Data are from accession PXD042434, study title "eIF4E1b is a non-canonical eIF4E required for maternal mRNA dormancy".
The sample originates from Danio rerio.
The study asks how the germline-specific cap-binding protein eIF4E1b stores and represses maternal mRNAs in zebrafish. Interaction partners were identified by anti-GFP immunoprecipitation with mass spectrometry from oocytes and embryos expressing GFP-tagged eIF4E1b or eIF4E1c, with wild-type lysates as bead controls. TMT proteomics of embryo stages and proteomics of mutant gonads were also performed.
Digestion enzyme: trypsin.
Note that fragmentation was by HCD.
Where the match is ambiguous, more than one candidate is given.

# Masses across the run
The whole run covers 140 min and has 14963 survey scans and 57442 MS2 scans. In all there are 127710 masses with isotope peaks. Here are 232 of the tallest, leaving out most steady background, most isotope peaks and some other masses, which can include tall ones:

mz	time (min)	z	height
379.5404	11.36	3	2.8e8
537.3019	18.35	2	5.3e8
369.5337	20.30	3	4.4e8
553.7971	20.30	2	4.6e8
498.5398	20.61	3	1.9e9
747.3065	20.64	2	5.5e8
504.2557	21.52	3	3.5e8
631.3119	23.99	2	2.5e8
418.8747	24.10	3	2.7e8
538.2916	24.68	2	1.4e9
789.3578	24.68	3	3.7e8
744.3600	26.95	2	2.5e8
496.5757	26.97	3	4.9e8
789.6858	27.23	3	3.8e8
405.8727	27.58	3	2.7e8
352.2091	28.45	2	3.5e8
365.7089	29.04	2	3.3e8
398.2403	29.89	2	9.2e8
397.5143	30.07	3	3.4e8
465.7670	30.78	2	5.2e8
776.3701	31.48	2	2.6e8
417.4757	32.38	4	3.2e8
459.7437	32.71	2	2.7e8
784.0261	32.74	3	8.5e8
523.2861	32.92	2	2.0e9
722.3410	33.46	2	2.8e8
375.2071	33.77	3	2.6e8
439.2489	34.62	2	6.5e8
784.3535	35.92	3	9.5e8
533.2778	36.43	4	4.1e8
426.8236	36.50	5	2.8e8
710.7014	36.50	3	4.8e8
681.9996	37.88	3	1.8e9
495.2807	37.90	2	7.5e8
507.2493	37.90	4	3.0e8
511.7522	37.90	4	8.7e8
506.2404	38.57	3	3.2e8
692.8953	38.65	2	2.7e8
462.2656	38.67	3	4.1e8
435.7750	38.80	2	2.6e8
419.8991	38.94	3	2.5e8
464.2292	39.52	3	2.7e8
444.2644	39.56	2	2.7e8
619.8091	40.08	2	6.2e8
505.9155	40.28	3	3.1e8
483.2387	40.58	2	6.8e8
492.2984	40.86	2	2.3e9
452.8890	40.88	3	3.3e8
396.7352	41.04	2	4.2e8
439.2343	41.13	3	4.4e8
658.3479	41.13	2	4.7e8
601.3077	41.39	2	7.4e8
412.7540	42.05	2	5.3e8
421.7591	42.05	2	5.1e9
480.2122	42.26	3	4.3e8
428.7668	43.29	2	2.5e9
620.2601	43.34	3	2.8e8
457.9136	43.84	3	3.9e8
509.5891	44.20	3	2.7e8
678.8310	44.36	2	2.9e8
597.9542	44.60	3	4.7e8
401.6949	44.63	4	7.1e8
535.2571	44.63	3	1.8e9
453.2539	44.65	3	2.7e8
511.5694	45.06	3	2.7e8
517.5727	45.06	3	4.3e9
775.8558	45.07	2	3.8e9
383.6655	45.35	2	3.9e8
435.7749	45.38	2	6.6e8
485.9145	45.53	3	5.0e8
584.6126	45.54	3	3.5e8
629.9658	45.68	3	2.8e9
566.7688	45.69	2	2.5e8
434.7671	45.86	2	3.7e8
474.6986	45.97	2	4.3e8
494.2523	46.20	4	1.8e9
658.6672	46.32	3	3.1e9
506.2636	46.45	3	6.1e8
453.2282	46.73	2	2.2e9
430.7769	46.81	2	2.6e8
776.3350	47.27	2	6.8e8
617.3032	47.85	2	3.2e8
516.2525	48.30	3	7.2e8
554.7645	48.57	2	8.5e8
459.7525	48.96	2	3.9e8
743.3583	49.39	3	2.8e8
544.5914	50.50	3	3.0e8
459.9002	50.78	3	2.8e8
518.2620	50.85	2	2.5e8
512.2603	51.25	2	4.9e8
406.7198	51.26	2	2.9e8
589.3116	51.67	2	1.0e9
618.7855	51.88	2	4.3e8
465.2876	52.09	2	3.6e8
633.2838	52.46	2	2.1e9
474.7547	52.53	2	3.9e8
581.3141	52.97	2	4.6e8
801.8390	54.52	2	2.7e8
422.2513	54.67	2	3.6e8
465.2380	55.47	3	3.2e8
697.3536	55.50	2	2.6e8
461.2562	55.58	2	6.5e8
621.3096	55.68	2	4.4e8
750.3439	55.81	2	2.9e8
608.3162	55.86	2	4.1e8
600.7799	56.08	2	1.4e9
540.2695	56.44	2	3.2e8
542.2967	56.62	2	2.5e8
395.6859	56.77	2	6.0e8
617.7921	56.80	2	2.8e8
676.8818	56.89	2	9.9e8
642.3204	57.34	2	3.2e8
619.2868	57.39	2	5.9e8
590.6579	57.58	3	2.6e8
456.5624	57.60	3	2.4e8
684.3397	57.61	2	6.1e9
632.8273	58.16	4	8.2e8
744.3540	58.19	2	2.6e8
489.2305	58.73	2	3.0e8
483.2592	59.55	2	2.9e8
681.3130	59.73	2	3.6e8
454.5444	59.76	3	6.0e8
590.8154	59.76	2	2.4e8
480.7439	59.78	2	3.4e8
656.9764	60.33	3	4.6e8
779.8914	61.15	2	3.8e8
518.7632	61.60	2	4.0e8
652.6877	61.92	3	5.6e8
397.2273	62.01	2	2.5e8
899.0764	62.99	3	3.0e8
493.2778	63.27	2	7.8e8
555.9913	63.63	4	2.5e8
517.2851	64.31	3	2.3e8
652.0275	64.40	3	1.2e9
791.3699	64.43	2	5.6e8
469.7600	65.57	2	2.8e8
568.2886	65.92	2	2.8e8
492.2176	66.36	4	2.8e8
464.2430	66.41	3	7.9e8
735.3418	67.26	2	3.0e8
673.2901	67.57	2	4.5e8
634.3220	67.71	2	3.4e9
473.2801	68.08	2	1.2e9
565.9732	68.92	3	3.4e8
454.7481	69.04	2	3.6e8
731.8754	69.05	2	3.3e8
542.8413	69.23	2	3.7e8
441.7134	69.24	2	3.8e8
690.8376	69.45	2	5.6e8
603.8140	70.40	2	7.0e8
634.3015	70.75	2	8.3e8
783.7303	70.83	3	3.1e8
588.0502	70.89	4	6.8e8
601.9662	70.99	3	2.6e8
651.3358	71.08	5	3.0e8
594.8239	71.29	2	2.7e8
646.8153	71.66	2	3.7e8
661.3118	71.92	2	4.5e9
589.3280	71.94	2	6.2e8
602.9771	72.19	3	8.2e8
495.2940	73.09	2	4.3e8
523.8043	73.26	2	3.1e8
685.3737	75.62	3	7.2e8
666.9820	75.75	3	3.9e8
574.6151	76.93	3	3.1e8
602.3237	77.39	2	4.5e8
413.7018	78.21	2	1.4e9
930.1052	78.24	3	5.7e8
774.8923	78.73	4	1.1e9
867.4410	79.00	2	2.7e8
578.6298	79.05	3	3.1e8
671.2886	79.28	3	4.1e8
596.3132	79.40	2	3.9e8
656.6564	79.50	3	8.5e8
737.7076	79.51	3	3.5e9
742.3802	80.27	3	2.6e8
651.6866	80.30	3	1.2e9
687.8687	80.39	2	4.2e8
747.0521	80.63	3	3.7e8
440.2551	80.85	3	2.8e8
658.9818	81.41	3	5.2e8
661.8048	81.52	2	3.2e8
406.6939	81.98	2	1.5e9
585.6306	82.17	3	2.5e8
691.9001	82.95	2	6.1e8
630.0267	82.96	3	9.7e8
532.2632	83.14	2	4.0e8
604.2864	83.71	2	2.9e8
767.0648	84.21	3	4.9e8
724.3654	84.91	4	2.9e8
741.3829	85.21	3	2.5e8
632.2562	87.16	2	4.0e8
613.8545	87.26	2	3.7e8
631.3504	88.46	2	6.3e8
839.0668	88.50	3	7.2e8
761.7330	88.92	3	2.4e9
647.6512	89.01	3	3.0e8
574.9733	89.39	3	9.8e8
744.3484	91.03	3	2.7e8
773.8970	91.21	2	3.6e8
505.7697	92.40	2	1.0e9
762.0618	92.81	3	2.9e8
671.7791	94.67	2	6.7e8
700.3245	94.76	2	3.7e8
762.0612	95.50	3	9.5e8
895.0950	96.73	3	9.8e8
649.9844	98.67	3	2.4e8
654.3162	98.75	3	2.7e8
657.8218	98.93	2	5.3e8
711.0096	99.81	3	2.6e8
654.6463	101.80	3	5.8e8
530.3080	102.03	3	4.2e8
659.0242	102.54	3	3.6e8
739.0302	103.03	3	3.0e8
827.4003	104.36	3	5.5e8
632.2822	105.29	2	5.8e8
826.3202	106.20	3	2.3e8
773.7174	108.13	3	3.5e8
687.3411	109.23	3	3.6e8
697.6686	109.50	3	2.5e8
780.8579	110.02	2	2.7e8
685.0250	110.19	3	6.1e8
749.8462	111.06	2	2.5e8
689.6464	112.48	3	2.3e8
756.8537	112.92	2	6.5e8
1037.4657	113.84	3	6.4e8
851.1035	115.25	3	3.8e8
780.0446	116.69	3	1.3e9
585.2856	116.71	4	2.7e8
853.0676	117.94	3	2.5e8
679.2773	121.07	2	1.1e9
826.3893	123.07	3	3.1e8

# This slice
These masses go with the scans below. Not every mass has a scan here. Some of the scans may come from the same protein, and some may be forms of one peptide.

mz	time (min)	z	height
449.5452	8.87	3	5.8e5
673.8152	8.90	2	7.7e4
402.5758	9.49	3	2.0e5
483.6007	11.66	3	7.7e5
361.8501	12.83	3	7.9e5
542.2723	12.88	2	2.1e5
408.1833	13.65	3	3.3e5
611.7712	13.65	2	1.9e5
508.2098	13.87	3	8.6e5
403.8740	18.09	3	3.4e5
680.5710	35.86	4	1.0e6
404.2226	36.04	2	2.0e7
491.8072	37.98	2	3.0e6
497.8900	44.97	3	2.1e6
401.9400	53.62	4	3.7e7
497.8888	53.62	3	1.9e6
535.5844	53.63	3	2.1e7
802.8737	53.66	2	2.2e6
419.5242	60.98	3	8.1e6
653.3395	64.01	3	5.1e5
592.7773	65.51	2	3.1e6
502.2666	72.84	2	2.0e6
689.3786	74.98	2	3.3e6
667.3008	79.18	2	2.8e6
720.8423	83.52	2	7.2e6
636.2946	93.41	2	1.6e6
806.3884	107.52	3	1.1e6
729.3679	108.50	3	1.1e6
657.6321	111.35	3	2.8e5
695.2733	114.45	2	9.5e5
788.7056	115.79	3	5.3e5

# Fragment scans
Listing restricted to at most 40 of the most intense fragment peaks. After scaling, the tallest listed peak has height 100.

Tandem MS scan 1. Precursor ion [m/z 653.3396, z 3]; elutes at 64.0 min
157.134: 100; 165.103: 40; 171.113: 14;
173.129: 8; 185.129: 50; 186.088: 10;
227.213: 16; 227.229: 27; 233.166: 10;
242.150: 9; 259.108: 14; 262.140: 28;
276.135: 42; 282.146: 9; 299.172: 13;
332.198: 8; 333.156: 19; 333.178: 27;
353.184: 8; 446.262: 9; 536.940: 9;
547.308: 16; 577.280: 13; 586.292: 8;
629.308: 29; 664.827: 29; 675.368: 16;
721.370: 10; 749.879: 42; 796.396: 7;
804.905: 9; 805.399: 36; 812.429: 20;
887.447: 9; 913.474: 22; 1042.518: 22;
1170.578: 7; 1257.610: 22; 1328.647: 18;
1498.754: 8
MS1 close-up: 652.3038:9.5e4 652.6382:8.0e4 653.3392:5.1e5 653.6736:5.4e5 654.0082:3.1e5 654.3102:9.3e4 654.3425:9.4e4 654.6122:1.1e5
Fragment ions: 262.140 y2, 333.178 y3, 446.262 y4, 547.308 y5, 675.368 y6, 812.429 y7, 913.474 y8, 1042.518 y9, 1170.578 y10, 1257.610 y11, 629.308 y11²⁺, 1328.647 y12, 664.827 y12²⁺, 721.370 y13²⁺, 1498.754 y14, 749.879 y14²⁺, 887.447 y16²⁺, 185.129 b2, 332.198 b3, 577.280 y10-NH3²⁺, 805.399 y15-NH3²⁺, 804.905 b15-NH3²⁺, 157.134 a2, 171.113 GL internal, 186.088 QG internal, 242.150 GLA internal, 276.135 FQ internal, 299.172 QGL internal, 333.156 FQG internal
Leading candidate: ALFQGLASQETHQTLADK
Confidence in the match: secure, 99%

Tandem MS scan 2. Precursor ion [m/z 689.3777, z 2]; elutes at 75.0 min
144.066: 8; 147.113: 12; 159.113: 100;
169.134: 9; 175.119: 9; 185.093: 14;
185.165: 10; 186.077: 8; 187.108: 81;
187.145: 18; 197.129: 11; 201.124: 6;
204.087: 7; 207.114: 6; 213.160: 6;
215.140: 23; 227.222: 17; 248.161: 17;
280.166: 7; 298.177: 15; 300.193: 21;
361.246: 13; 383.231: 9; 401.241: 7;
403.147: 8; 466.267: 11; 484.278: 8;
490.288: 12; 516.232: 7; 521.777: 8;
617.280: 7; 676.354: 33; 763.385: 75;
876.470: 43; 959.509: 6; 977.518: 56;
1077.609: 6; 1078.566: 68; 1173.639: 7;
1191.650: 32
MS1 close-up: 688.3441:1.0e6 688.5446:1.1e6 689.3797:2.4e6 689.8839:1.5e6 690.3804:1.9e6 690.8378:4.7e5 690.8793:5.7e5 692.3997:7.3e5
Fragment ions: 147.113 y1, 248.161 y2, 361.246 y3, 490.288 y4, 676.354 y6, 763.385 y7, 876.470 y8, 977.518 y9, 1078.566 y10, 1191.650 y11, 187.108 b2, 300.193 b3, 401.241 b4, 959.509 y9-H2O, 1173.639 y11-H2O, 383.231 b4-H2O, 484.278 b5-H2O, 159.113 a2, 185.165 VL-CO internal, 187.145 LT-CO internal, 197.129 LT-H2O internal, 201.124 LS internal, 213.160 VL internal, 215.140 LT internal, 403.147 SGEE internal
Leading candidate: SVLTTLSGEELTK
Confidence in the match: secure, 99%

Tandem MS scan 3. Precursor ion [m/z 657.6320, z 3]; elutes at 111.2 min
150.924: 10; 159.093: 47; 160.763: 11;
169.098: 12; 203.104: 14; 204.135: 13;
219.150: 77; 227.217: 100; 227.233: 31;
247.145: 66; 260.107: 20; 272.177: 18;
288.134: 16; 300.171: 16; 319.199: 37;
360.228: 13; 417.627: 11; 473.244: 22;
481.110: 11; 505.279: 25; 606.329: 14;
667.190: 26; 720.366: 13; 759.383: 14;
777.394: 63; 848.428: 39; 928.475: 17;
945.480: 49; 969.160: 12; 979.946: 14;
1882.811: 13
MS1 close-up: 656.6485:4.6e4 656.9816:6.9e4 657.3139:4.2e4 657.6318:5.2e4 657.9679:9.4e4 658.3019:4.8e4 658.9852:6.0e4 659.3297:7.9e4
Fragment ions: 319.199 y3, 505.279 y4, 606.329 y5, 720.366 y6, 777.394 y7, 848.428 y8, 945.480 y9, 473.244 y9²⁺, 247.145 b2, 360.228 b3, 759.383 y7-H2O, 219.150 a2, 169.098 PA internal, 272.177 IW-CO internal, 288.134 WT internal, 300.171 IW internal, 481.110 TC[+45.9877]DD internal, 159.093 imm W
Leading candidate: VFIWTC[+45.9877]DDPAGNTWTAK
Confidence in the match: probable, 90%

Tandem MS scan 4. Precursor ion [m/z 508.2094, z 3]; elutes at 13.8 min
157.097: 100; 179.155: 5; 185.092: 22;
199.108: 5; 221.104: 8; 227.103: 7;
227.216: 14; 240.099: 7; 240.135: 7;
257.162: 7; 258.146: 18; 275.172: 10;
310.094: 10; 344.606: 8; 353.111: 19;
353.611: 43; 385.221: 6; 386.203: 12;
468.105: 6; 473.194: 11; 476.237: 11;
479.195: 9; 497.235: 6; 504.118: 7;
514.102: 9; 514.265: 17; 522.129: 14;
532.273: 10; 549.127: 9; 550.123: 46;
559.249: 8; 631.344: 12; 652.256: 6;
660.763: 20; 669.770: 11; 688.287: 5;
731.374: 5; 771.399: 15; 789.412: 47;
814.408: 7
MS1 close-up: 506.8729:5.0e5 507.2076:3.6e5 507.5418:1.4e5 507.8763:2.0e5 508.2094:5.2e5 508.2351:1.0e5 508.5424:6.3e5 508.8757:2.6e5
Fragment ions: no ion series assigned
Leading candidate: unidentified

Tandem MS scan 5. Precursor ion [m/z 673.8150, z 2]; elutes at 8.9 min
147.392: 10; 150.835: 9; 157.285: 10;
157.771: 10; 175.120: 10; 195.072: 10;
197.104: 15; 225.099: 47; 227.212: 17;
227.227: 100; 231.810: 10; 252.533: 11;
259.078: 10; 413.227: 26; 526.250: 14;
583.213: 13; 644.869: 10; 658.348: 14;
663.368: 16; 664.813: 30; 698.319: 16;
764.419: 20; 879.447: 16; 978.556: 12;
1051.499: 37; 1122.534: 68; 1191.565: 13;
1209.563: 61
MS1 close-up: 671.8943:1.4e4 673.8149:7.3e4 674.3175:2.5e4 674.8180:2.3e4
Fragment ions: 175.120 y1, 413.227 y3, 663.368 y5, 764.419 y6, 879.447 y7, 1051.499 y9, 526.250 y9²⁺, 1122.534 y10, 1209.563 y11, 225.099 b2, 583.213 b6, 1191.565 y11-H2O, 197.104 a2, 664.813 p-H2O²⁺
Leading candidate: HSAGDDTHIHTR
Confidence in the match: secure, 99%

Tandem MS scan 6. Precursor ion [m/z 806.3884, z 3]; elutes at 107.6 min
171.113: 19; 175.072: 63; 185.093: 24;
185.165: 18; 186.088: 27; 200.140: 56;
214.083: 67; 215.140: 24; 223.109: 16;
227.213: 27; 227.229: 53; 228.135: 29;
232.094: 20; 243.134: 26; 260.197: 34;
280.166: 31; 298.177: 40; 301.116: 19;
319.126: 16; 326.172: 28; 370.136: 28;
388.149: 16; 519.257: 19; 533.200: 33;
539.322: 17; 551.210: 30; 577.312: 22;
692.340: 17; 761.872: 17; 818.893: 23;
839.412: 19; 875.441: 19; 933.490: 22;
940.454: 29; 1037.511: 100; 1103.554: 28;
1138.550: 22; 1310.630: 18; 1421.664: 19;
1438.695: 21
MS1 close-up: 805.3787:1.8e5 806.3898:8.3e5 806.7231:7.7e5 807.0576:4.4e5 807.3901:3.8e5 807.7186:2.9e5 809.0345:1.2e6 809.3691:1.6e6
Fragment ions: 577.312 y5, 692.340 y6, 839.412 y7, 940.454 y8, 1037.511 y9, 519.257 y9²⁺, 1138.550 y10, 243.134 b2, 215.140 a2, 280.166 VTP-H2O internal, 298.177 VTP internal
Leading candidate: IEFETSEEVDVTPTFDTMGLR at M+1
Confidence in the match: probable, 90%

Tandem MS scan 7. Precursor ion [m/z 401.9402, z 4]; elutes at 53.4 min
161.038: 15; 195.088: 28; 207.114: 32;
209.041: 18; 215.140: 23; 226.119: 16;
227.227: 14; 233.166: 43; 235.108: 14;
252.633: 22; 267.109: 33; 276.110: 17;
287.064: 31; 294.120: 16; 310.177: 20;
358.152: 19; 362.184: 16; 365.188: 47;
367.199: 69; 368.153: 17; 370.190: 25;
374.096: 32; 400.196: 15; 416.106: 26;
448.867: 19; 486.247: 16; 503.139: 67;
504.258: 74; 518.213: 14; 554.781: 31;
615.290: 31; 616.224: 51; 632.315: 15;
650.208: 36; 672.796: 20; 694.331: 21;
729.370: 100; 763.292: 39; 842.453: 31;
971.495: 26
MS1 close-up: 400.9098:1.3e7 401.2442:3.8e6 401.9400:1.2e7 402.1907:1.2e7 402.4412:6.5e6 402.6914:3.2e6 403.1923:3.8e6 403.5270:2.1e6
Fragment ions: 310.177 y2, 367.199 y3, 504.258 y4, 252.633 y4²⁺, 632.315 y5, 729.370 y6, 365.188 y6²⁺, 842.453 y7, 971.495 y8, 486.247 y8²⁺, 554.781 y9²⁺, 370.190 y9³⁺, 672.796 y11²⁺, 448.867 y11³⁺, 763.292 b6, 615.290 y5-NH3, 233.166 a2, 195.088 HG internal, 207.114 FS-CO internal, 226.119 PQ internal, 235.108 FS internal, 267.109 HE internal, 287.064 C[+45.9877]H internal, 358.152 HGY internal, 374.096 SC[+45.9877]H internal, 416.106 C[+45.9877]HE internal, 503.139 SC[+45.9877]HE internal
Leading candidate: LFSC[+45.9877]HELPQHGYK
Confidence in the match: probable, 90%

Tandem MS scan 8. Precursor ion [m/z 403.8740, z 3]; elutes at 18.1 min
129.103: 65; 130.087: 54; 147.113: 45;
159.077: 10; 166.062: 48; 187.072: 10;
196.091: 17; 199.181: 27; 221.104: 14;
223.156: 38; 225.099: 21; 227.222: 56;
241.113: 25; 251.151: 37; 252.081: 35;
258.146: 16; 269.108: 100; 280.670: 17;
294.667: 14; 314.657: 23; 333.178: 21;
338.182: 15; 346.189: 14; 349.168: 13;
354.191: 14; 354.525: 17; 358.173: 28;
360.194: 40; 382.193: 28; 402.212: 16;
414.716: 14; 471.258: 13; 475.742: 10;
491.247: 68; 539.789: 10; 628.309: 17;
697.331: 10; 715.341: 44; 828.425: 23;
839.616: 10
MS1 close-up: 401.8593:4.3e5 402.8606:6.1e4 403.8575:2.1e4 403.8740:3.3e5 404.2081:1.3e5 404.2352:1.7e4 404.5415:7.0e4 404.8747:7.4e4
Fragment ions: 147.113 y1, 333.178 y3, 491.247 y5, 628.309 y6, 314.657 y6²⁺, 715.341 y7, 358.173 y7²⁺, 828.425 y8, 414.716 y8²⁺, 471.258 y9²⁺, 539.789 y10²⁺, 360.194 y10³⁺, 269.108 b2, 382.193 b3, 129.103 y1-H2O, 130.087 y1-NH3, 258.146 y2-H2O, 697.331 y7-H2O, 349.168 y7-H2O²⁺, 241.113 a2, 159.077 SA internal, 187.072 GE internal, 223.156 HL-CO internal, 225.099 SH internal, 251.151 HL internal, 338.182 LSH internal
Leading candidate: MHLLSHSAGEK
Confidence in the match: secure, 99%

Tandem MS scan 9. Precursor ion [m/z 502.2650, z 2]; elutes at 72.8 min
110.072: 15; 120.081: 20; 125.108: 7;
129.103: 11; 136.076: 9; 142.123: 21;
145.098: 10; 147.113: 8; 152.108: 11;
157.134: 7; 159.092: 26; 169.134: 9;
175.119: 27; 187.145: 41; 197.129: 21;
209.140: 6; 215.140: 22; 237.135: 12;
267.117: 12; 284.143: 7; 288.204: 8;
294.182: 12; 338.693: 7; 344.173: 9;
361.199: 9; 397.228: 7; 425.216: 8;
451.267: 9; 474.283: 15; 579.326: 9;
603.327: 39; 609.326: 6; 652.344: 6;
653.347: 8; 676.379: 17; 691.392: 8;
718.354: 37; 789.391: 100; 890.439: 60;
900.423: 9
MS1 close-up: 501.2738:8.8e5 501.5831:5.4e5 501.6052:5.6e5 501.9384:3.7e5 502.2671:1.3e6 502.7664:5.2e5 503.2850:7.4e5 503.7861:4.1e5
Fragment ions: 175.119 y1, 361.199 y2, 474.283 y3, 603.327 y4, 718.354 y5, 789.391 y6, 890.439 y7, 215.140 b2, 344.173 y2-NH3, 197.129 b2-H2O, 187.145 a2, 159.092 imm W
Leading candidate: LTADELWR
Confidence in the match: secure, 99%

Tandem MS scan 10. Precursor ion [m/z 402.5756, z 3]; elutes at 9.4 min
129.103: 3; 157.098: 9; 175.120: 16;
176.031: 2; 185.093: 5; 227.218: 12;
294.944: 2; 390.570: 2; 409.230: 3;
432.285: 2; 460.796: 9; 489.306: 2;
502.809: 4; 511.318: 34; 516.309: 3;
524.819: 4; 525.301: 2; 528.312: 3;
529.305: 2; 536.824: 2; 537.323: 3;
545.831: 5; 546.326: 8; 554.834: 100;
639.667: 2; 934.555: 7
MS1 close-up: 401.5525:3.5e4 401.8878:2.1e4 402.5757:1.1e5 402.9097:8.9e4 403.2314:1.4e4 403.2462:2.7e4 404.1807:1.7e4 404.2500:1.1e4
Fragment ions: no ion series assigned
Leading candidate: unknown

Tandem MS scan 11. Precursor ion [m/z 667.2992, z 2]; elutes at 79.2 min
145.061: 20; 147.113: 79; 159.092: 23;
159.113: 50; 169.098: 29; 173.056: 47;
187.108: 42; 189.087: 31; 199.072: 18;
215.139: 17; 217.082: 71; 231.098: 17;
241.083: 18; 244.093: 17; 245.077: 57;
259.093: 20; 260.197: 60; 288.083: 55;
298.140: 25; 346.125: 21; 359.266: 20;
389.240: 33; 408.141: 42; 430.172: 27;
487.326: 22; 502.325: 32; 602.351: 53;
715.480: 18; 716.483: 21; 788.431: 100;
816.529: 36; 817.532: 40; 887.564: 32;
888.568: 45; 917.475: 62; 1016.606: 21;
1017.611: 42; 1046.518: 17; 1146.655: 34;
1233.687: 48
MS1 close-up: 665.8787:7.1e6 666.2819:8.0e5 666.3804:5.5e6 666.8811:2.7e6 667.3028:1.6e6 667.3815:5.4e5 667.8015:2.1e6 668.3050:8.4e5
Fragment ions: 147.113 y1, 260.197 y2, 359.266 y3, 487.326 y4, 602.351 y5, 788.431 y6, 917.475 y7, 1046.518 y8, 173.056 b2, 288.083 b3, 145.061 a2, 430.172 WDQ internal, 159.092 imm W
Leading candidate: GDDEEWDQVLK
Confidence in the match: secure, 99%

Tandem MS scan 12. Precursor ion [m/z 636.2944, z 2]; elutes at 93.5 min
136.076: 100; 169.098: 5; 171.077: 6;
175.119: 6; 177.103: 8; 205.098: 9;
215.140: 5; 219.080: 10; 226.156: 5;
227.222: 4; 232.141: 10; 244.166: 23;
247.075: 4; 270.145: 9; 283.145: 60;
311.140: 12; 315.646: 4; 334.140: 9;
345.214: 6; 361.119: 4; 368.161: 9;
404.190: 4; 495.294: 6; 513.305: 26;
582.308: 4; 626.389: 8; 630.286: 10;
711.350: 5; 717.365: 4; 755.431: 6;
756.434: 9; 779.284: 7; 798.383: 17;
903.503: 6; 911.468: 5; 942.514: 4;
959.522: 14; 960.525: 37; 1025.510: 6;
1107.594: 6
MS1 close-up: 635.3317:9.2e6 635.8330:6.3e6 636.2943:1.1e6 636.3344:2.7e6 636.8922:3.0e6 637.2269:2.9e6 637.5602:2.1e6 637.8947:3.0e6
Fragment ions: 175.119 y1, 582.308 y4, 711.350 y5, 798.383 y6, 911.468 y7, 1025.510 y8, 247.075 b2, 361.119 b3, 219.080 a2, 136.076 imm Y
Leading candidate: DMNLSEYMIR
Confidence in the match: secure, 99%
Probably mixed in: YFGFELPATPK/2 at m/z 635.33, with 244.166 y2, 311.140 b2, 345.214 y3, 368.161 b3, 513.305 y5, 626.389 y6, 755.431 y7, 959.522 y9

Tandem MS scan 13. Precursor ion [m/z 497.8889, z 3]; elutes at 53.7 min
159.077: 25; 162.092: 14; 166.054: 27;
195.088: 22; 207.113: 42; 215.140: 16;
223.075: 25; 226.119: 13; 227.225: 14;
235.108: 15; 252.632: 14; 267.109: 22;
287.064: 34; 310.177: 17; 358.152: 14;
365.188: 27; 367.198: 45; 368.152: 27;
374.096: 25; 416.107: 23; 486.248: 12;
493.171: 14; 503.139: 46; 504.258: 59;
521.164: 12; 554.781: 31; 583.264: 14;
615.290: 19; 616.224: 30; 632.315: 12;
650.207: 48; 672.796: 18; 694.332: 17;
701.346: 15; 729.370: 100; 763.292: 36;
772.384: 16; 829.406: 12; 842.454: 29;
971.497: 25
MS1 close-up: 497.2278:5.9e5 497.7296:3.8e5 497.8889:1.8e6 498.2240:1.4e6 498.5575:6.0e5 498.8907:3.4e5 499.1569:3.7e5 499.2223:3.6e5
Against scan 7, this peptide measures about 113.09 Da lighter. The two peak together, so the shorter may have broken off the longer in the ion source. Recurring here: scan 7's y5, y6, y6²⁺, y7, y8, y8²⁺, y9²⁺ and y11²⁺. Shifted by that mass: scan 7's b6 to 650.207 (b5 here).
Fragment ions: 310.177 y2, 367.198 y3, 504.258 y4, 252.632 y4²⁺, 632.315 y5, 729.370 y6, 365.188 y6²⁺, 842.454 y7, 971.497 y8, 486.248 y8²⁺, 554.781 y9²⁺, 672.796 y11²⁺, 235.108 b2, 521.164 b4, 650.207 b5, 763.292 b6, 615.290 y5-NH3, 207.113 a2, 493.171 a4, 195.088 HG internal, 226.119 PQ internal, 267.109 HE internal, 287.064 C[+45.9877]H internal, 358.152 HGY internal, 374.096 SC[+45.9877]H internal, 416.107 C[+45.9877]HE internal, 503.139 SC[+45.9877]HE internal, 583.264 PQHGY internal
Leading candidate: FSC[+45.9877]HELPQHGYK
Confidence in the match: probable, 90%

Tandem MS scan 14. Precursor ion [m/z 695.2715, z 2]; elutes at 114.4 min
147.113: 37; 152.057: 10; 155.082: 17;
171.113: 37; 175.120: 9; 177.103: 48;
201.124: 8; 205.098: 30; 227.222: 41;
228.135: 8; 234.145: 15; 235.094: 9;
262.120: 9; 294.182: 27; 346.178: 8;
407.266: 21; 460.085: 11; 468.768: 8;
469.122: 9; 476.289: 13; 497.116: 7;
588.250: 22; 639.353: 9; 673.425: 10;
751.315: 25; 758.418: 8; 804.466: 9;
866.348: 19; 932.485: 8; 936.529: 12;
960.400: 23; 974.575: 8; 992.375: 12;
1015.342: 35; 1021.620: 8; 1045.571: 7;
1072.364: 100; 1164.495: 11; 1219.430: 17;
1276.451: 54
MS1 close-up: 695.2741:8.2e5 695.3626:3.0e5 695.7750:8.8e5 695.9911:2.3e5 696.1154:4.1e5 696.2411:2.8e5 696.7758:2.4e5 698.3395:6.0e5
Fragment ions: no ion series assigned
Leading candidate: unidentified

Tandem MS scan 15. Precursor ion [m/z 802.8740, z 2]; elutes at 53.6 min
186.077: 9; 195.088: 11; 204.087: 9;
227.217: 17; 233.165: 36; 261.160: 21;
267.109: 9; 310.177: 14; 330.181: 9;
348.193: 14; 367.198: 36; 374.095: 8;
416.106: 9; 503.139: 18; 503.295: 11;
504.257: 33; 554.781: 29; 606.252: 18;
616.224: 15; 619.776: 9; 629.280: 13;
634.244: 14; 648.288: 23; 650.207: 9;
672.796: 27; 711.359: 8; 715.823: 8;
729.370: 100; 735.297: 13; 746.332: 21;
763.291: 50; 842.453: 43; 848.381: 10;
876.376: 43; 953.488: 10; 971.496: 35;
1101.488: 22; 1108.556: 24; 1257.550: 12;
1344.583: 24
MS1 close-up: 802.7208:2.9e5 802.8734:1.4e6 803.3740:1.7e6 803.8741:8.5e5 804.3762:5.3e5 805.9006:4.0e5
The same neutral mass as scan 7, in a different charge state and at about the same time. Recurring here: that scan's y2, y3, y4, y6, y7, y8, y9²⁺ and y11²⁺.
Fragment ions: 310.177 y2, 367.198 y3, 504.257 y4, 729.370 y6, 842.453 y7, 971.496 y8, 1108.556 y9, 554.781 y9²⁺, 1257.550 y10, 629.280 y10²⁺, 1344.583 y11, 672.796 y11²⁺, 746.332 y12²⁺, 261.160 b2, 348.193 b3, 634.244 b5, 763.291 b6, 876.376 b7, 1101.488 b9, 619.776 b10²⁺, 648.288 b11²⁺, 953.488 y8-H2O, 330.181 b3-H2O, 233.165 a2, 606.252 a5, 735.297 a6, 848.381 a7, 195.088 HG internal, 267.109 HE internal, 374.095 SC[+45.9877]H internal, 416.106 C[+45.9877]HE internal, 503.139 SC[+45.9877]HE internal
Leading candidate: LFSC[+45.9877]HELPQHGYK
Confidence in the match: probable, 90%

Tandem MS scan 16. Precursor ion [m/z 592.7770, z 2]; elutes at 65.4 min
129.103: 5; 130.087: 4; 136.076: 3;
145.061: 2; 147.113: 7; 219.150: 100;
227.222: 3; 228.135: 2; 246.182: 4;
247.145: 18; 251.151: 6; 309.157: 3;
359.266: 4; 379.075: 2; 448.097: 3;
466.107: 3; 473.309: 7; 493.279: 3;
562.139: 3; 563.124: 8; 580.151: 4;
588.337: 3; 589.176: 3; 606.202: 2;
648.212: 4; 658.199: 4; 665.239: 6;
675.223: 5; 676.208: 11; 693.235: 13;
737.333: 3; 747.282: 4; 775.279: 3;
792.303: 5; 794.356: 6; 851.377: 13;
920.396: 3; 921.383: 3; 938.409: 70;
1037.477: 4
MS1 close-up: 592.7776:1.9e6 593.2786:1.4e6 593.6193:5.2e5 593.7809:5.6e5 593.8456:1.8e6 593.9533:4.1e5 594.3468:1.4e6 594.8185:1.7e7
Fragment ions: 147.113 y1, 246.182 y2, 359.266 y3, 473.309 y4, 588.337 y5, 737.333 y6, 794.356 y7, 851.377 y8, 938.409 y9, 1037.477 y10, 247.145 b2, 129.103 y1-H2O, 130.087 y1-NH3, 920.396 y9-H2O, 921.383 y9-NH3, 219.150 a2, 145.061 SG internal, 228.135 NL internal, 379.075 C[+45.9877]DN internal
Leading candidate: FVSGGC[+45.9877]DNLVK
Confidence in the match: probable, 90%

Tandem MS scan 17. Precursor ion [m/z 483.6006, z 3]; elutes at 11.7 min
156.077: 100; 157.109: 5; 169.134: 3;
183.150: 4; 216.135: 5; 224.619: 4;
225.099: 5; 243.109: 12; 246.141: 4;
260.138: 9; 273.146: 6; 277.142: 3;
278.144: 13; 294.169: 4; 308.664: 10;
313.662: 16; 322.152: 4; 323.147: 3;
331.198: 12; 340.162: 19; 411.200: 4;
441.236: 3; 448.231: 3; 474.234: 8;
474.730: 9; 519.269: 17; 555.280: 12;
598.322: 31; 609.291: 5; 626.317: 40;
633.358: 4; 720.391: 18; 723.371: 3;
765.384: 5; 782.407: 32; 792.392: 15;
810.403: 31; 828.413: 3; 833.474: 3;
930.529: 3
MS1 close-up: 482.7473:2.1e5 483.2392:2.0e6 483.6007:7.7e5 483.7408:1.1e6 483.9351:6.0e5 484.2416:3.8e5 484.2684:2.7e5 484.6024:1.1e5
Fragment ions: 331.198 y3, 633.358 y6, 720.391 y7, 833.474 y8, 930.529 y9, 448.231 b4, 224.619 b4²⁺, 519.269 b5, 260.138 b5²⁺, 308.664 b6²⁺, 216.135 y2-H2O, 169.134 a2
Leading candidate: PVHNAPISSSKPSK
Confidence in the match: probable, 90%

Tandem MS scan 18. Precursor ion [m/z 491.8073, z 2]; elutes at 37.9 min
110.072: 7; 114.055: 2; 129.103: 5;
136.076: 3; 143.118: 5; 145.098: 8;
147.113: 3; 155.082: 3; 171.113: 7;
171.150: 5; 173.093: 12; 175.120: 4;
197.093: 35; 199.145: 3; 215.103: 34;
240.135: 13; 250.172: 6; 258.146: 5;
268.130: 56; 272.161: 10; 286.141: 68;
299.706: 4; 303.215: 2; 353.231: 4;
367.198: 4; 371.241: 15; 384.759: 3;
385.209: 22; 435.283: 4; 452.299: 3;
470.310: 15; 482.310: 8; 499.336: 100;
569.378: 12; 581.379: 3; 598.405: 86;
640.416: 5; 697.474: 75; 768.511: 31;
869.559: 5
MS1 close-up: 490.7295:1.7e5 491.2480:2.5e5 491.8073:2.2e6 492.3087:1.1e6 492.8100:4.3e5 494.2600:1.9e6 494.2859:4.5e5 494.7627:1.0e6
Fragment ions: 147.113 y1, 303.215 y2, 499.336 y4, 250.172 y4²⁺, 598.405 y5, 299.706 y5²⁺, 697.474 y6, 768.511 y7, 384.759 y7²⁺, 869.559 y8, 435.283 y8²⁺, 114.055 b1, 215.103 b2, 286.141 b3, 385.209 b4, 129.103 y1-H2O, 482.310 y4-NH3, 581.379 y5-NH3, 197.093 b2-H2O, 268.130 b3-H2O, 367.198 b4-H2O, 258.146 a3, 143.118 AV-CO internal, 145.098 TA-CO internal, 155.082 TA-H2O internal, 171.113 AV internal, 171.150 VV-CO internal, 173.093 TA internal, 199.145 VV internal, 272.161 TAV internal, 353.231 PVR internal, 452.299 VPVR internal
Leading candidate: [+42.0106]-ATAVVPVRK
Confidence in the match: secure, 99%

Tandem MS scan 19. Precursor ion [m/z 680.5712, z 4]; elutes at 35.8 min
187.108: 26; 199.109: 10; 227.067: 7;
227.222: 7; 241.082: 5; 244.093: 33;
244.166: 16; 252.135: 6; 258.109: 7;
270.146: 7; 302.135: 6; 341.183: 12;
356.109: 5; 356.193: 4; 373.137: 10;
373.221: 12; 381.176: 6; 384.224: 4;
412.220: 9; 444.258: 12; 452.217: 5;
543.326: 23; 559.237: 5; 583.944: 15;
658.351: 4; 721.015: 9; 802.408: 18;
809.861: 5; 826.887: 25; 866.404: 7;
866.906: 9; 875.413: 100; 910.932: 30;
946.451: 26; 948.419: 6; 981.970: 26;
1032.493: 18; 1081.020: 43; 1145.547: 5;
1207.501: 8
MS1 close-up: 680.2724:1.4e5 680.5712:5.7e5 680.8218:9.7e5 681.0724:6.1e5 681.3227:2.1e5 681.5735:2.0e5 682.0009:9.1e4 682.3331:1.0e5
Fragment ions: 373.221 y3, 444.258 y4, 543.326 y5, 658.351 y6, 802.408 y8, 826.887 y15²⁺, 875.413 y16²⁺, 583.944 y16³⁺, 910.932 y17²⁺, 946.451 y18²⁺, 981.970 y19²⁺, 1032.493 y20²⁺, 1081.020 y21²⁺, 721.015 y21³⁺, 1145.547 y22²⁺, 187.108 b2, 302.135 b3, 559.237 b5, 356.193 y3-NH3, 866.404 y16-H2O²⁺, 866.906 y16-NH3²⁺, 199.109 PT internal, 244.093 DQ internal, 252.135 PTA-H2O internal, 258.109 QE internal, 270.146 PTA internal, 341.183 PTAA internal, 373.137 DQE internal, 412.220 PTAAA internal
Leading candidate: SVDQEPTAAAPPHRDETDGSDVAPTR
Confidence in the match: secure, 99%

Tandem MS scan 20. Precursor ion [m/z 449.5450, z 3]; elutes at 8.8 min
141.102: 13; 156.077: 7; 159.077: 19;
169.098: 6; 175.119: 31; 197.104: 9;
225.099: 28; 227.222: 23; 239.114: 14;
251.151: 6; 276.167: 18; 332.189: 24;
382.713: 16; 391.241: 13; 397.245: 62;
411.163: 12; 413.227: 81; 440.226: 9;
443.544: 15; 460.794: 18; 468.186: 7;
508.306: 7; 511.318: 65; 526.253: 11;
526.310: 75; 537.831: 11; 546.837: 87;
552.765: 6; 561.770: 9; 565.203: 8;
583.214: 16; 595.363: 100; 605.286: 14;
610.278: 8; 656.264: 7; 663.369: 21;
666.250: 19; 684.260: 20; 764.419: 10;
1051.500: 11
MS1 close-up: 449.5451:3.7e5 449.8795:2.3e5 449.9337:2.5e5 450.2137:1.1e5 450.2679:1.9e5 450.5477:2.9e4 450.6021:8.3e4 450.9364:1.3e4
Same neutral mass as scan 5, in a different charge state and at about the same time. Recurring here: scan 5's b2, b6, y1, y3, y5, y6, y9 and y9²⁺.
Fragment ions: 175.119 y1, 276.167 y2, 413.227 y3, 526.310 y4, 663.369 y5, 332.189 y5²⁺, 764.419 y6, 382.713 y6²⁺, 440.226 y7²⁺, 1051.500 y9, 526.253 y9²⁺, 561.770 y10²⁺, 605.286 y11²⁺, 225.099 b2, 468.186 b5, 583.214 b6, 684.260 b7, 411.163 b8²⁺, 508.306 y4-H2O, 552.765 y10-H2O²⁺, 565.203 b6-H2O, 666.250 b7-H2O, 197.104 a2, 656.264 a7, 443.544 p-H2O³⁺, 159.077 SA internal, 239.114 TH internal, 251.151 HI internal
Leading candidate: HSAGDDTHIHTR
Confidence in the match: secure, 99%

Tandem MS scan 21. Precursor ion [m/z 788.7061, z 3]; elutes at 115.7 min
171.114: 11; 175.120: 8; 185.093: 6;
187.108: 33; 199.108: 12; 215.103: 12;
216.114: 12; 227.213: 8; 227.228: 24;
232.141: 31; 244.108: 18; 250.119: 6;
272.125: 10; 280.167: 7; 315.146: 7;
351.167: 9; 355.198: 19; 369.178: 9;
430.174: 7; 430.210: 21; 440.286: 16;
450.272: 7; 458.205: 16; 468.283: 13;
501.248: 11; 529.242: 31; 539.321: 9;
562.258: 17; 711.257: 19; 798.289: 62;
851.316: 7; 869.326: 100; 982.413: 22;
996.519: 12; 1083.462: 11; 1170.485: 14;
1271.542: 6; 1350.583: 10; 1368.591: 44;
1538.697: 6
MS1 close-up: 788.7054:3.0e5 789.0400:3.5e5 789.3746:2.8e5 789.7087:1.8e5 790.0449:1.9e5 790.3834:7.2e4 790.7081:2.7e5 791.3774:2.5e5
Fragment ions: 175.120 y1, 232.141 y2, 562.258 y5, 711.257 y6, 798.289 y7, 869.326 y8, 982.413 y9, 1083.462 y10, 1170.485 y11, 1271.542 y12, 1368.591 y13, 1538.697 y15, 215.103 b2, 272.125 b3, 458.205 b4, 529.242 b5, 996.519 b10, 851.316 y8-H2O, 1350.583 y13-H2O, 187.108 a2, 430.210 a4, 501.248 a5, 171.114 IG internal, 185.093 PS internal, 199.108 PT internal, 216.114 GW-CO internal, 244.108 GW internal, 315.146 GWA internal, 355.198 PSIG internal, 468.283 PSIGL internal
Leading candidate: DVGWAPSIGLPTSTIASC[+45.9877]SQDGR
Confidence in the match: probable, 90%

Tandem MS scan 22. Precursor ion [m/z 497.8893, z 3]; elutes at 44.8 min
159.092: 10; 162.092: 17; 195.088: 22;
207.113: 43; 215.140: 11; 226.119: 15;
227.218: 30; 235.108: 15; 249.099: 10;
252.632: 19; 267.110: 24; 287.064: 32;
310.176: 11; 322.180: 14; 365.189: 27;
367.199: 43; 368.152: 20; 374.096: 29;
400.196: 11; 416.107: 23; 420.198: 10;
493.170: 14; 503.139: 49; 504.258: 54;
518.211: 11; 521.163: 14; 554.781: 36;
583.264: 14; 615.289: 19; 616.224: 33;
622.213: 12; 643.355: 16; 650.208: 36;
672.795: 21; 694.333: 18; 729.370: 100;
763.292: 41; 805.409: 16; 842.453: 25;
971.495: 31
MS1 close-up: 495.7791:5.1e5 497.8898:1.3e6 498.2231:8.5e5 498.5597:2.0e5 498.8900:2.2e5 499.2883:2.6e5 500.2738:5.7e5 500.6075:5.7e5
The same precursor as scan 13, but 9 min earlier. Shared peaks include that scan's y4, y4²⁺, y6, y6²⁺, y7, y8, y9²⁺ and y11²⁺.
Fragment ions: 310.176 y2, 367.199 y3, 504.258 y4, 252.632 y4²⁺, 729.370 y6, 365.189 y6²⁺, 842.453 y7, 971.495 y8, 554.781 y9²⁺, 672.795 y11²⁺, 235.108 b2, 521.163 b4, 650.208 b5, 763.292 b6, 615.289 y5-NH3, 207.113 a2, 493.170 a4, 622.213 a5, 195.088 HG internal, 226.119 PQ internal, 249.099 HE-H2O internal, 267.110 HE internal, 287.064 C[+45.9877]H internal, 374.096 SC[+45.9877]H internal, 416.107 C[+45.9877]HE internal, 420.198 PQHG internal, 503.139 SC[+45.9877]HE internal, 583.264 PQHGY internal
Leading candidate: FSC[+45.9877]HELPQHGYK
Confidence in the match: probable, 90%

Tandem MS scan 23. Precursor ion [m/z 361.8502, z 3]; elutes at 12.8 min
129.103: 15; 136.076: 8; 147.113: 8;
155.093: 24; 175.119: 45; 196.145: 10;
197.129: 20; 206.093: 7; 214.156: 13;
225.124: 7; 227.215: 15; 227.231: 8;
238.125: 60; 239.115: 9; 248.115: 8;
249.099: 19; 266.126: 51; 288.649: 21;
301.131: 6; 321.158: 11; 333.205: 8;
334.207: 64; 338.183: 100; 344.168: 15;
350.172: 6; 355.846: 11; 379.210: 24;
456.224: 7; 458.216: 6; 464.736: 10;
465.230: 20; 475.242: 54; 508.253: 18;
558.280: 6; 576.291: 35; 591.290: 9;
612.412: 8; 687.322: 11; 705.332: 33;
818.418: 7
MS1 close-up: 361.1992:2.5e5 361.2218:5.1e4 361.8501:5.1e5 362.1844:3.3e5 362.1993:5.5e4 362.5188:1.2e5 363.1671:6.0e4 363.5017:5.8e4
Fragment ions: 175.119 y1, 338.183 y2, 475.242 y3, 238.125 y3²⁺, 576.291 y4, 288.649 y4²⁺, 705.332 y5, 818.418 y6, 266.126 b2, 379.210 b3, 508.253 b4, 321.158 y2-NH3, 458.216 y3-NH3, 558.280 y4-H2O, 687.322 y5-H2O, 344.168 y5-H2O²⁺, 464.736 y7-H2O²⁺, 465.230 y7-NH3²⁺, 248.115 b2-H2O, 249.099 b2-NH3, 591.290 b5-H2O, 355.846 p-H2O³⁺, 239.115 TH internal, 301.131 HY internal, 136.076 imm Y
Leading candidate: HQLETHYR
Confidence in the match: secure, 99%

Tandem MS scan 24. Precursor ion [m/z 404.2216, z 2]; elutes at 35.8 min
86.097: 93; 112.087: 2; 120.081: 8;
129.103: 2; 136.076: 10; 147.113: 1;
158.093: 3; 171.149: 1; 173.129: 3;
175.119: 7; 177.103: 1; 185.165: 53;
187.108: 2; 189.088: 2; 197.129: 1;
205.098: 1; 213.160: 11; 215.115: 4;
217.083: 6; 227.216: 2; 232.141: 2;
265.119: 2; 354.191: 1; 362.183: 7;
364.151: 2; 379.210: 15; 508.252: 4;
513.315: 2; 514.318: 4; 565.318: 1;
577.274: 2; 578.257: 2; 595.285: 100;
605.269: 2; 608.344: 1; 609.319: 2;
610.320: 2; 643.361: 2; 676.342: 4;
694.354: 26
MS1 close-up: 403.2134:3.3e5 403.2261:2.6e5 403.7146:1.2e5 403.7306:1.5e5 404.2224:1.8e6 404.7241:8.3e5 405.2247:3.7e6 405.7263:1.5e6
Fragment ions: no ion series assigned
Leading candidate: unidentified

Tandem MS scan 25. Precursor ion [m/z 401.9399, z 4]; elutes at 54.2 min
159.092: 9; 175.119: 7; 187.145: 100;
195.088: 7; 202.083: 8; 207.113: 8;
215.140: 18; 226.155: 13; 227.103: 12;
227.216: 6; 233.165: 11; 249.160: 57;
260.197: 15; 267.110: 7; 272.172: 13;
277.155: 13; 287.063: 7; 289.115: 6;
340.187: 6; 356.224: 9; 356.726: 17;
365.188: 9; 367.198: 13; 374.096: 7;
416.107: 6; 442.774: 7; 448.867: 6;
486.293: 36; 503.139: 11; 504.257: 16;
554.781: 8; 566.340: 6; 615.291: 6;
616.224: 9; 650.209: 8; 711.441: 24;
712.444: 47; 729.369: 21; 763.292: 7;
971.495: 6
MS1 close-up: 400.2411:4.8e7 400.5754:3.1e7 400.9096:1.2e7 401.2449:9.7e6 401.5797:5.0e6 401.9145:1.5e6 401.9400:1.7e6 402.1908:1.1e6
Same precursor as scan 7. Recurring here: scan 7's b6, y3, y4, y6, y6²⁺, y8, y9²⁺ and y11³⁺.
Fragment ions: 367.198 y3, 504.257 y4, 729.369 y6, 365.188 y6²⁺, 971.495 y8, 554.781 y9²⁺, 448.867 y11³⁺, 763.292 b6, 615.291 y5-NH3, 233.165 a2
Leading candidate: LFSC[+45.9877]HELPQHGYK
Confidence in the match: probable, 90%

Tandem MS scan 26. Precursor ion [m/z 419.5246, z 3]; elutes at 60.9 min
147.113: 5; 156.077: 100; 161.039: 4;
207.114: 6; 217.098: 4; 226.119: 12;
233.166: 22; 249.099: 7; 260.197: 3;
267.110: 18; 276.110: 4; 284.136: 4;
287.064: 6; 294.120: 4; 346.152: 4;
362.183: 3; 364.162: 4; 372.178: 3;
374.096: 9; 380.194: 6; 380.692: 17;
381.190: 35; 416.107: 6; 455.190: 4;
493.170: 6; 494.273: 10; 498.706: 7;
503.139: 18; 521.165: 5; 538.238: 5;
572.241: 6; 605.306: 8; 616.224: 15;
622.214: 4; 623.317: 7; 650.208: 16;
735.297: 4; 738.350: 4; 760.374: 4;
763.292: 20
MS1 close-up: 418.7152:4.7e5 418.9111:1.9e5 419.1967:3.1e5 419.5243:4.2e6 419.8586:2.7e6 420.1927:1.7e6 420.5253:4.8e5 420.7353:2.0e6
Against scan 25, the neutral mass is about 348.18 Da lighter. The peaks in common include that scan's b6. Shifted by that mass, divided by the ion's charge: scan 25's y4 to 156.077 (y1 here), y6 to 381.190 (y3 here), y8 to 623.317 (y5 here), y9²⁺ to 380.692 (y6²⁺ here).
Fragment ions: 156.077 y1, 284.136 y2, 381.190 y3, 494.273 y4, 623.317 y5, 760.374 y6, 380.692 y6²⁺, 455.190 y7²⁺, 498.706 y8²⁺, 572.241 y9²⁺, 763.292 b6, 267.110 y2-NH3, 364.162 y3-NH3, 605.306 y5-H2O, 372.178 y6-NH3²⁺, 233.166 a2, 735.297 a6, 226.119 PQ internal, 287.064 C[+45.9877]H internal, 362.183 HEL-H2O internal, 374.096 SC[+45.9877]H internal, 380.194 HEL internal, 416.107 C[+45.9877]HE internal, 503.139 SC[+45.9877]HE internal, 521.165 FSC[+45.9877]H internal
Leading candidate: LFSC[+45.9877]HELPQH
Confidence in the match: probable, 90%

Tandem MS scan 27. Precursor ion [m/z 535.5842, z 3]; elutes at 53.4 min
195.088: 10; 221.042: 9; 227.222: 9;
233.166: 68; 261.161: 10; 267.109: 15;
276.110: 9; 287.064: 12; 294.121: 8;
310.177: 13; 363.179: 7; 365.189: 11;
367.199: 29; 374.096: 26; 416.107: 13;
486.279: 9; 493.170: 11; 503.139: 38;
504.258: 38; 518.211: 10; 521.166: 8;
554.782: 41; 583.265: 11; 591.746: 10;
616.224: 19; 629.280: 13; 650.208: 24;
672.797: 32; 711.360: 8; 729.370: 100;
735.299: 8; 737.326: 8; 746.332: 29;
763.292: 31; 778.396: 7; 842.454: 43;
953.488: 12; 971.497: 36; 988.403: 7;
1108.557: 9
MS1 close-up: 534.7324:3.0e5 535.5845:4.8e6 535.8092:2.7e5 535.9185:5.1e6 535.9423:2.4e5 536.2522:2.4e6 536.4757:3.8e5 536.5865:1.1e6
The same neutral mass as scan 25, at another charge. The peaks in common include that scan's b6, y3, y4, y6, y6²⁺, y8 and y9²⁺.
Fragment ions: 310.177 y2, 367.199 y3, 504.258 y4, 729.370 y6, 365.189 y6²⁺, 842.454 y7, 971.497 y8, 1108.557 y9, 554.782 y9²⁺, 629.280 y10²⁺, 672.797 y11²⁺, 746.332 y12²⁺, 261.161 b2, 763.292 b6, 953.488 y8-H2O, 737.326 y12-H2O²⁺, 233.166 a2, 735.299 a6, 195.088 HG internal, 267.109 HE internal, 287.064 C[+45.9877]H internal, 363.179 PQH internal, 374.096 SC[+45.9877]H internal, 416.107 C[+45.9877]HE internal, 503.139 SC[+45.9877]HE internal, 521.166 FSC[+45.9877]H internal, 583.265 PQHGY internal
Leading candidate: LFSC[+45.9877]HELPQHGYK
Confidence in the match: probable, 90%

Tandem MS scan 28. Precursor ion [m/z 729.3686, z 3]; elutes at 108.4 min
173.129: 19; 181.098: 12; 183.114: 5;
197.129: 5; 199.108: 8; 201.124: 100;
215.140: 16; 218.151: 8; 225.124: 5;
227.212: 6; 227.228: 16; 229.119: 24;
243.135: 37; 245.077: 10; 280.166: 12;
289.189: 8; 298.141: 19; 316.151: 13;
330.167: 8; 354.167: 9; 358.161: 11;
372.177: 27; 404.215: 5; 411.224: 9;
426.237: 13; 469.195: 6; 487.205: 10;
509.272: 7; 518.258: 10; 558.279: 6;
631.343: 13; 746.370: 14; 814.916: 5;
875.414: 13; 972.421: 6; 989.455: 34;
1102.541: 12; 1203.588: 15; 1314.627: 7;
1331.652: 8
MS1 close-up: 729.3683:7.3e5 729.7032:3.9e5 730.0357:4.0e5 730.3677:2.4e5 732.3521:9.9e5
Fragment ions: 218.151 y2, 289.189 y3, 404.215 y4, 518.258 y5, 631.343 y6, 746.370 y7, 875.414 y8, 989.455 y9, 1102.541 y10, 1203.588 y11, 1331.652 y12, 814.916 y15²⁺, 229.119 b2, 316.151 b3, 558.279 b5, 972.421 y9-NH3, 1314.627 y12-NH3, 298.141 b3-H2O, 411.224 b4-H2O, 201.124 a2, 181.098 PT-H2O internal, 197.129 TL-H2O internal, 199.108 PT internal, 215.140 TL internal, 225.124 LE-H2O internal, 243.135 LE internal, 245.077 ED internal, 330.167 SLE internal, 358.161 EDL internal, 426.237 PTVQ internal
Leading candidate: DISLEPTVQTLNEDLNDAAK
Confidence in the match: secure, 99%

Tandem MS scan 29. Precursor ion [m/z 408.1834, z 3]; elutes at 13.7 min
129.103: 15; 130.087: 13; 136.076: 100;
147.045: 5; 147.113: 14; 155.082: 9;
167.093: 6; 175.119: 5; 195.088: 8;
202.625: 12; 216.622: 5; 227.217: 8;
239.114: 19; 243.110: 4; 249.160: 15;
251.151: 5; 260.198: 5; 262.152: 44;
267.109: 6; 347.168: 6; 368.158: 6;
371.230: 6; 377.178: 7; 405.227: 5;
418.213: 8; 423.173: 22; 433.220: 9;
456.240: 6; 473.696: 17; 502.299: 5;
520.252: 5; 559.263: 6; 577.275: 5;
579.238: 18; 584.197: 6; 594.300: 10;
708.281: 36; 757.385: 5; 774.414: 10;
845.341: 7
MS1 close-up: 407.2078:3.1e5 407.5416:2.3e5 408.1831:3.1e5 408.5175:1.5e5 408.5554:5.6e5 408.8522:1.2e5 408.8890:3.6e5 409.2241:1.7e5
Fragment ions: 175.119 y1, 262.152 y2, 377.178 y3, 579.238 y5, 708.281 y6, 845.341 y7, 423.173 y7²⁺, 473.696 y8²⁺, 249.160 a2, 239.114 TH internal, 267.109 HE internal, 368.158 THE internal, 136.076 imm Y
Leading candidate: YITHESDDSR
Confidence in the match: secure, 99%

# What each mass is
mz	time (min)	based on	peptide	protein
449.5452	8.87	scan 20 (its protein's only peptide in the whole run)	HSAGDDTHIHTR	srsf10b (rests on one peptide)
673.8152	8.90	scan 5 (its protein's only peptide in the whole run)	HSAGDDTHIHTR	srsf10b (rests on one peptide)
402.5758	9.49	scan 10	unassigned	-
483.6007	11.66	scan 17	PVHNAPISSSKPSK	Uncharacterized protein LOC100124621 precursor (F1R3X6)
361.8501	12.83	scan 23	HQLETHYR	zbtb16a
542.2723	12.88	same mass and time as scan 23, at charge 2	HQLETHYR	zbtb16a
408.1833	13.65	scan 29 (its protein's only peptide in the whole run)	YITHESDDSR	prkd2 (rests on one peptide)
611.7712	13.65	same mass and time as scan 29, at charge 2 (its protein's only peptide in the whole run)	YITHESDDSR	prkd2 (rests on one peptide)
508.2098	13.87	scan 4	unassigned	-
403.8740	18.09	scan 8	MHLLSHSAGEK	zbtb16a
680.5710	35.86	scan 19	SVDQEPTAAAPPHRDETDGSDVAPTR	fam114a2
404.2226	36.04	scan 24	unassigned	-
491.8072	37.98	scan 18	[+42.0106]-ATAVVPVRK	eif4a3
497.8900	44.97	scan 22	FSC[+45.9877]HELPQHGYK	Uncharacterized protein LOC100124621 precursor (F1R3X6)
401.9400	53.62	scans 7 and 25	LFSC[+45.9877]HELPQHGYK	Uncharacterized protein LOC100124621 precursor (F1R3X6)
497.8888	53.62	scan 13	FSC[+45.9877]HELPQHGYK	Uncharacterized protein LOC100124621 precursor (F1R3X6)
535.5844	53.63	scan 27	LFSC[+45.9877]HELPQHGYK	Uncharacterized protein LOC100124621 precursor (F1R3X6)
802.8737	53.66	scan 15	LFSC[+45.9877]HELPQHGYK	Uncharacterized protein LOC100124621 precursor (F1R3X6)
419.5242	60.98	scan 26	LFSC[+45.9877]HELPQH	Uncharacterized protein LOC100124621 precursor (F1R3X6)
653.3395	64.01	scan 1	ALFQGLASQETHQTLADK	mrps5
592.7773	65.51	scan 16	FVSGGC[+45.9877]DNLVK	sec13
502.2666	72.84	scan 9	LTADELWR	mrps5
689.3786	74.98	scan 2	SVLTTLSGEELTK	fam114a2
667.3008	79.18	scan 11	GDDEEWDQVLK	nat10
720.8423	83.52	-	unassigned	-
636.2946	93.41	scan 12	DMNLSEYMIR	nat10
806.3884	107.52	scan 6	IEFETSEEVDVTPTFDTMGLR at M+1	eif4a3
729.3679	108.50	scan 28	DISLEPTVQTLNEDLNDAAK	nat10
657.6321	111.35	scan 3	VFIWTC[+45.9877]DDPAGNTWTAK	sec13
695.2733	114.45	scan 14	unassigned	-
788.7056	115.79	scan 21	DVGWAPSIGLPTSTIASC[+45.9877]SQDGR	sec13

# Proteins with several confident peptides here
- Scans 1 and 9: 2 peptides of Small ribosomal subunit protein uS5m (mrps5, Q08C39). These scans cover residues 60-67 and 315-332 of its 397 residues.
- Scans 2 and 19: 2 peptides of Protein FAM114A2 (fam114a2, A0AC58IBG8). These scans cover residues 15-40 and 282-294 of its 520 residues.
- Scans 3, 16 and 21: 3 peptides of Protein SEC13 homolog (sec13, Q7T2E1). These scans cover residues 182-192 and 216-255 of its 320 residues.
- Scans 6 and 18: 2 peptides of Eukaryotic initiation factor 4A-III (eif4a3, Q7ZVA6). These scans cover residues 2-10 and 21-41 of its 406 residues.
- Scans 7, 13, 15, 17, 22, 25, 26 and 27: 4 peptides of Uncharacterized protein LOC100124621 precursor (zgc:171977, F1R3X6). These scans cover residues 263-276 and 534-546 of its 804 residues.
- Scans 8 and 23: 2 peptides of Zinc finger and BTB domain-containing protein 16-A (zbtb16a, Q802Y8). These scans cover residues 446-456 and 585-592 of its 671 residues.
- Scans 11, 12 and 28: 3 peptides of RNA cytidine acetyltransferase isoform X1 (nat10, A0AC58HSX0). These scans cover residues 925-944 and 959-979 of its 1025 residues.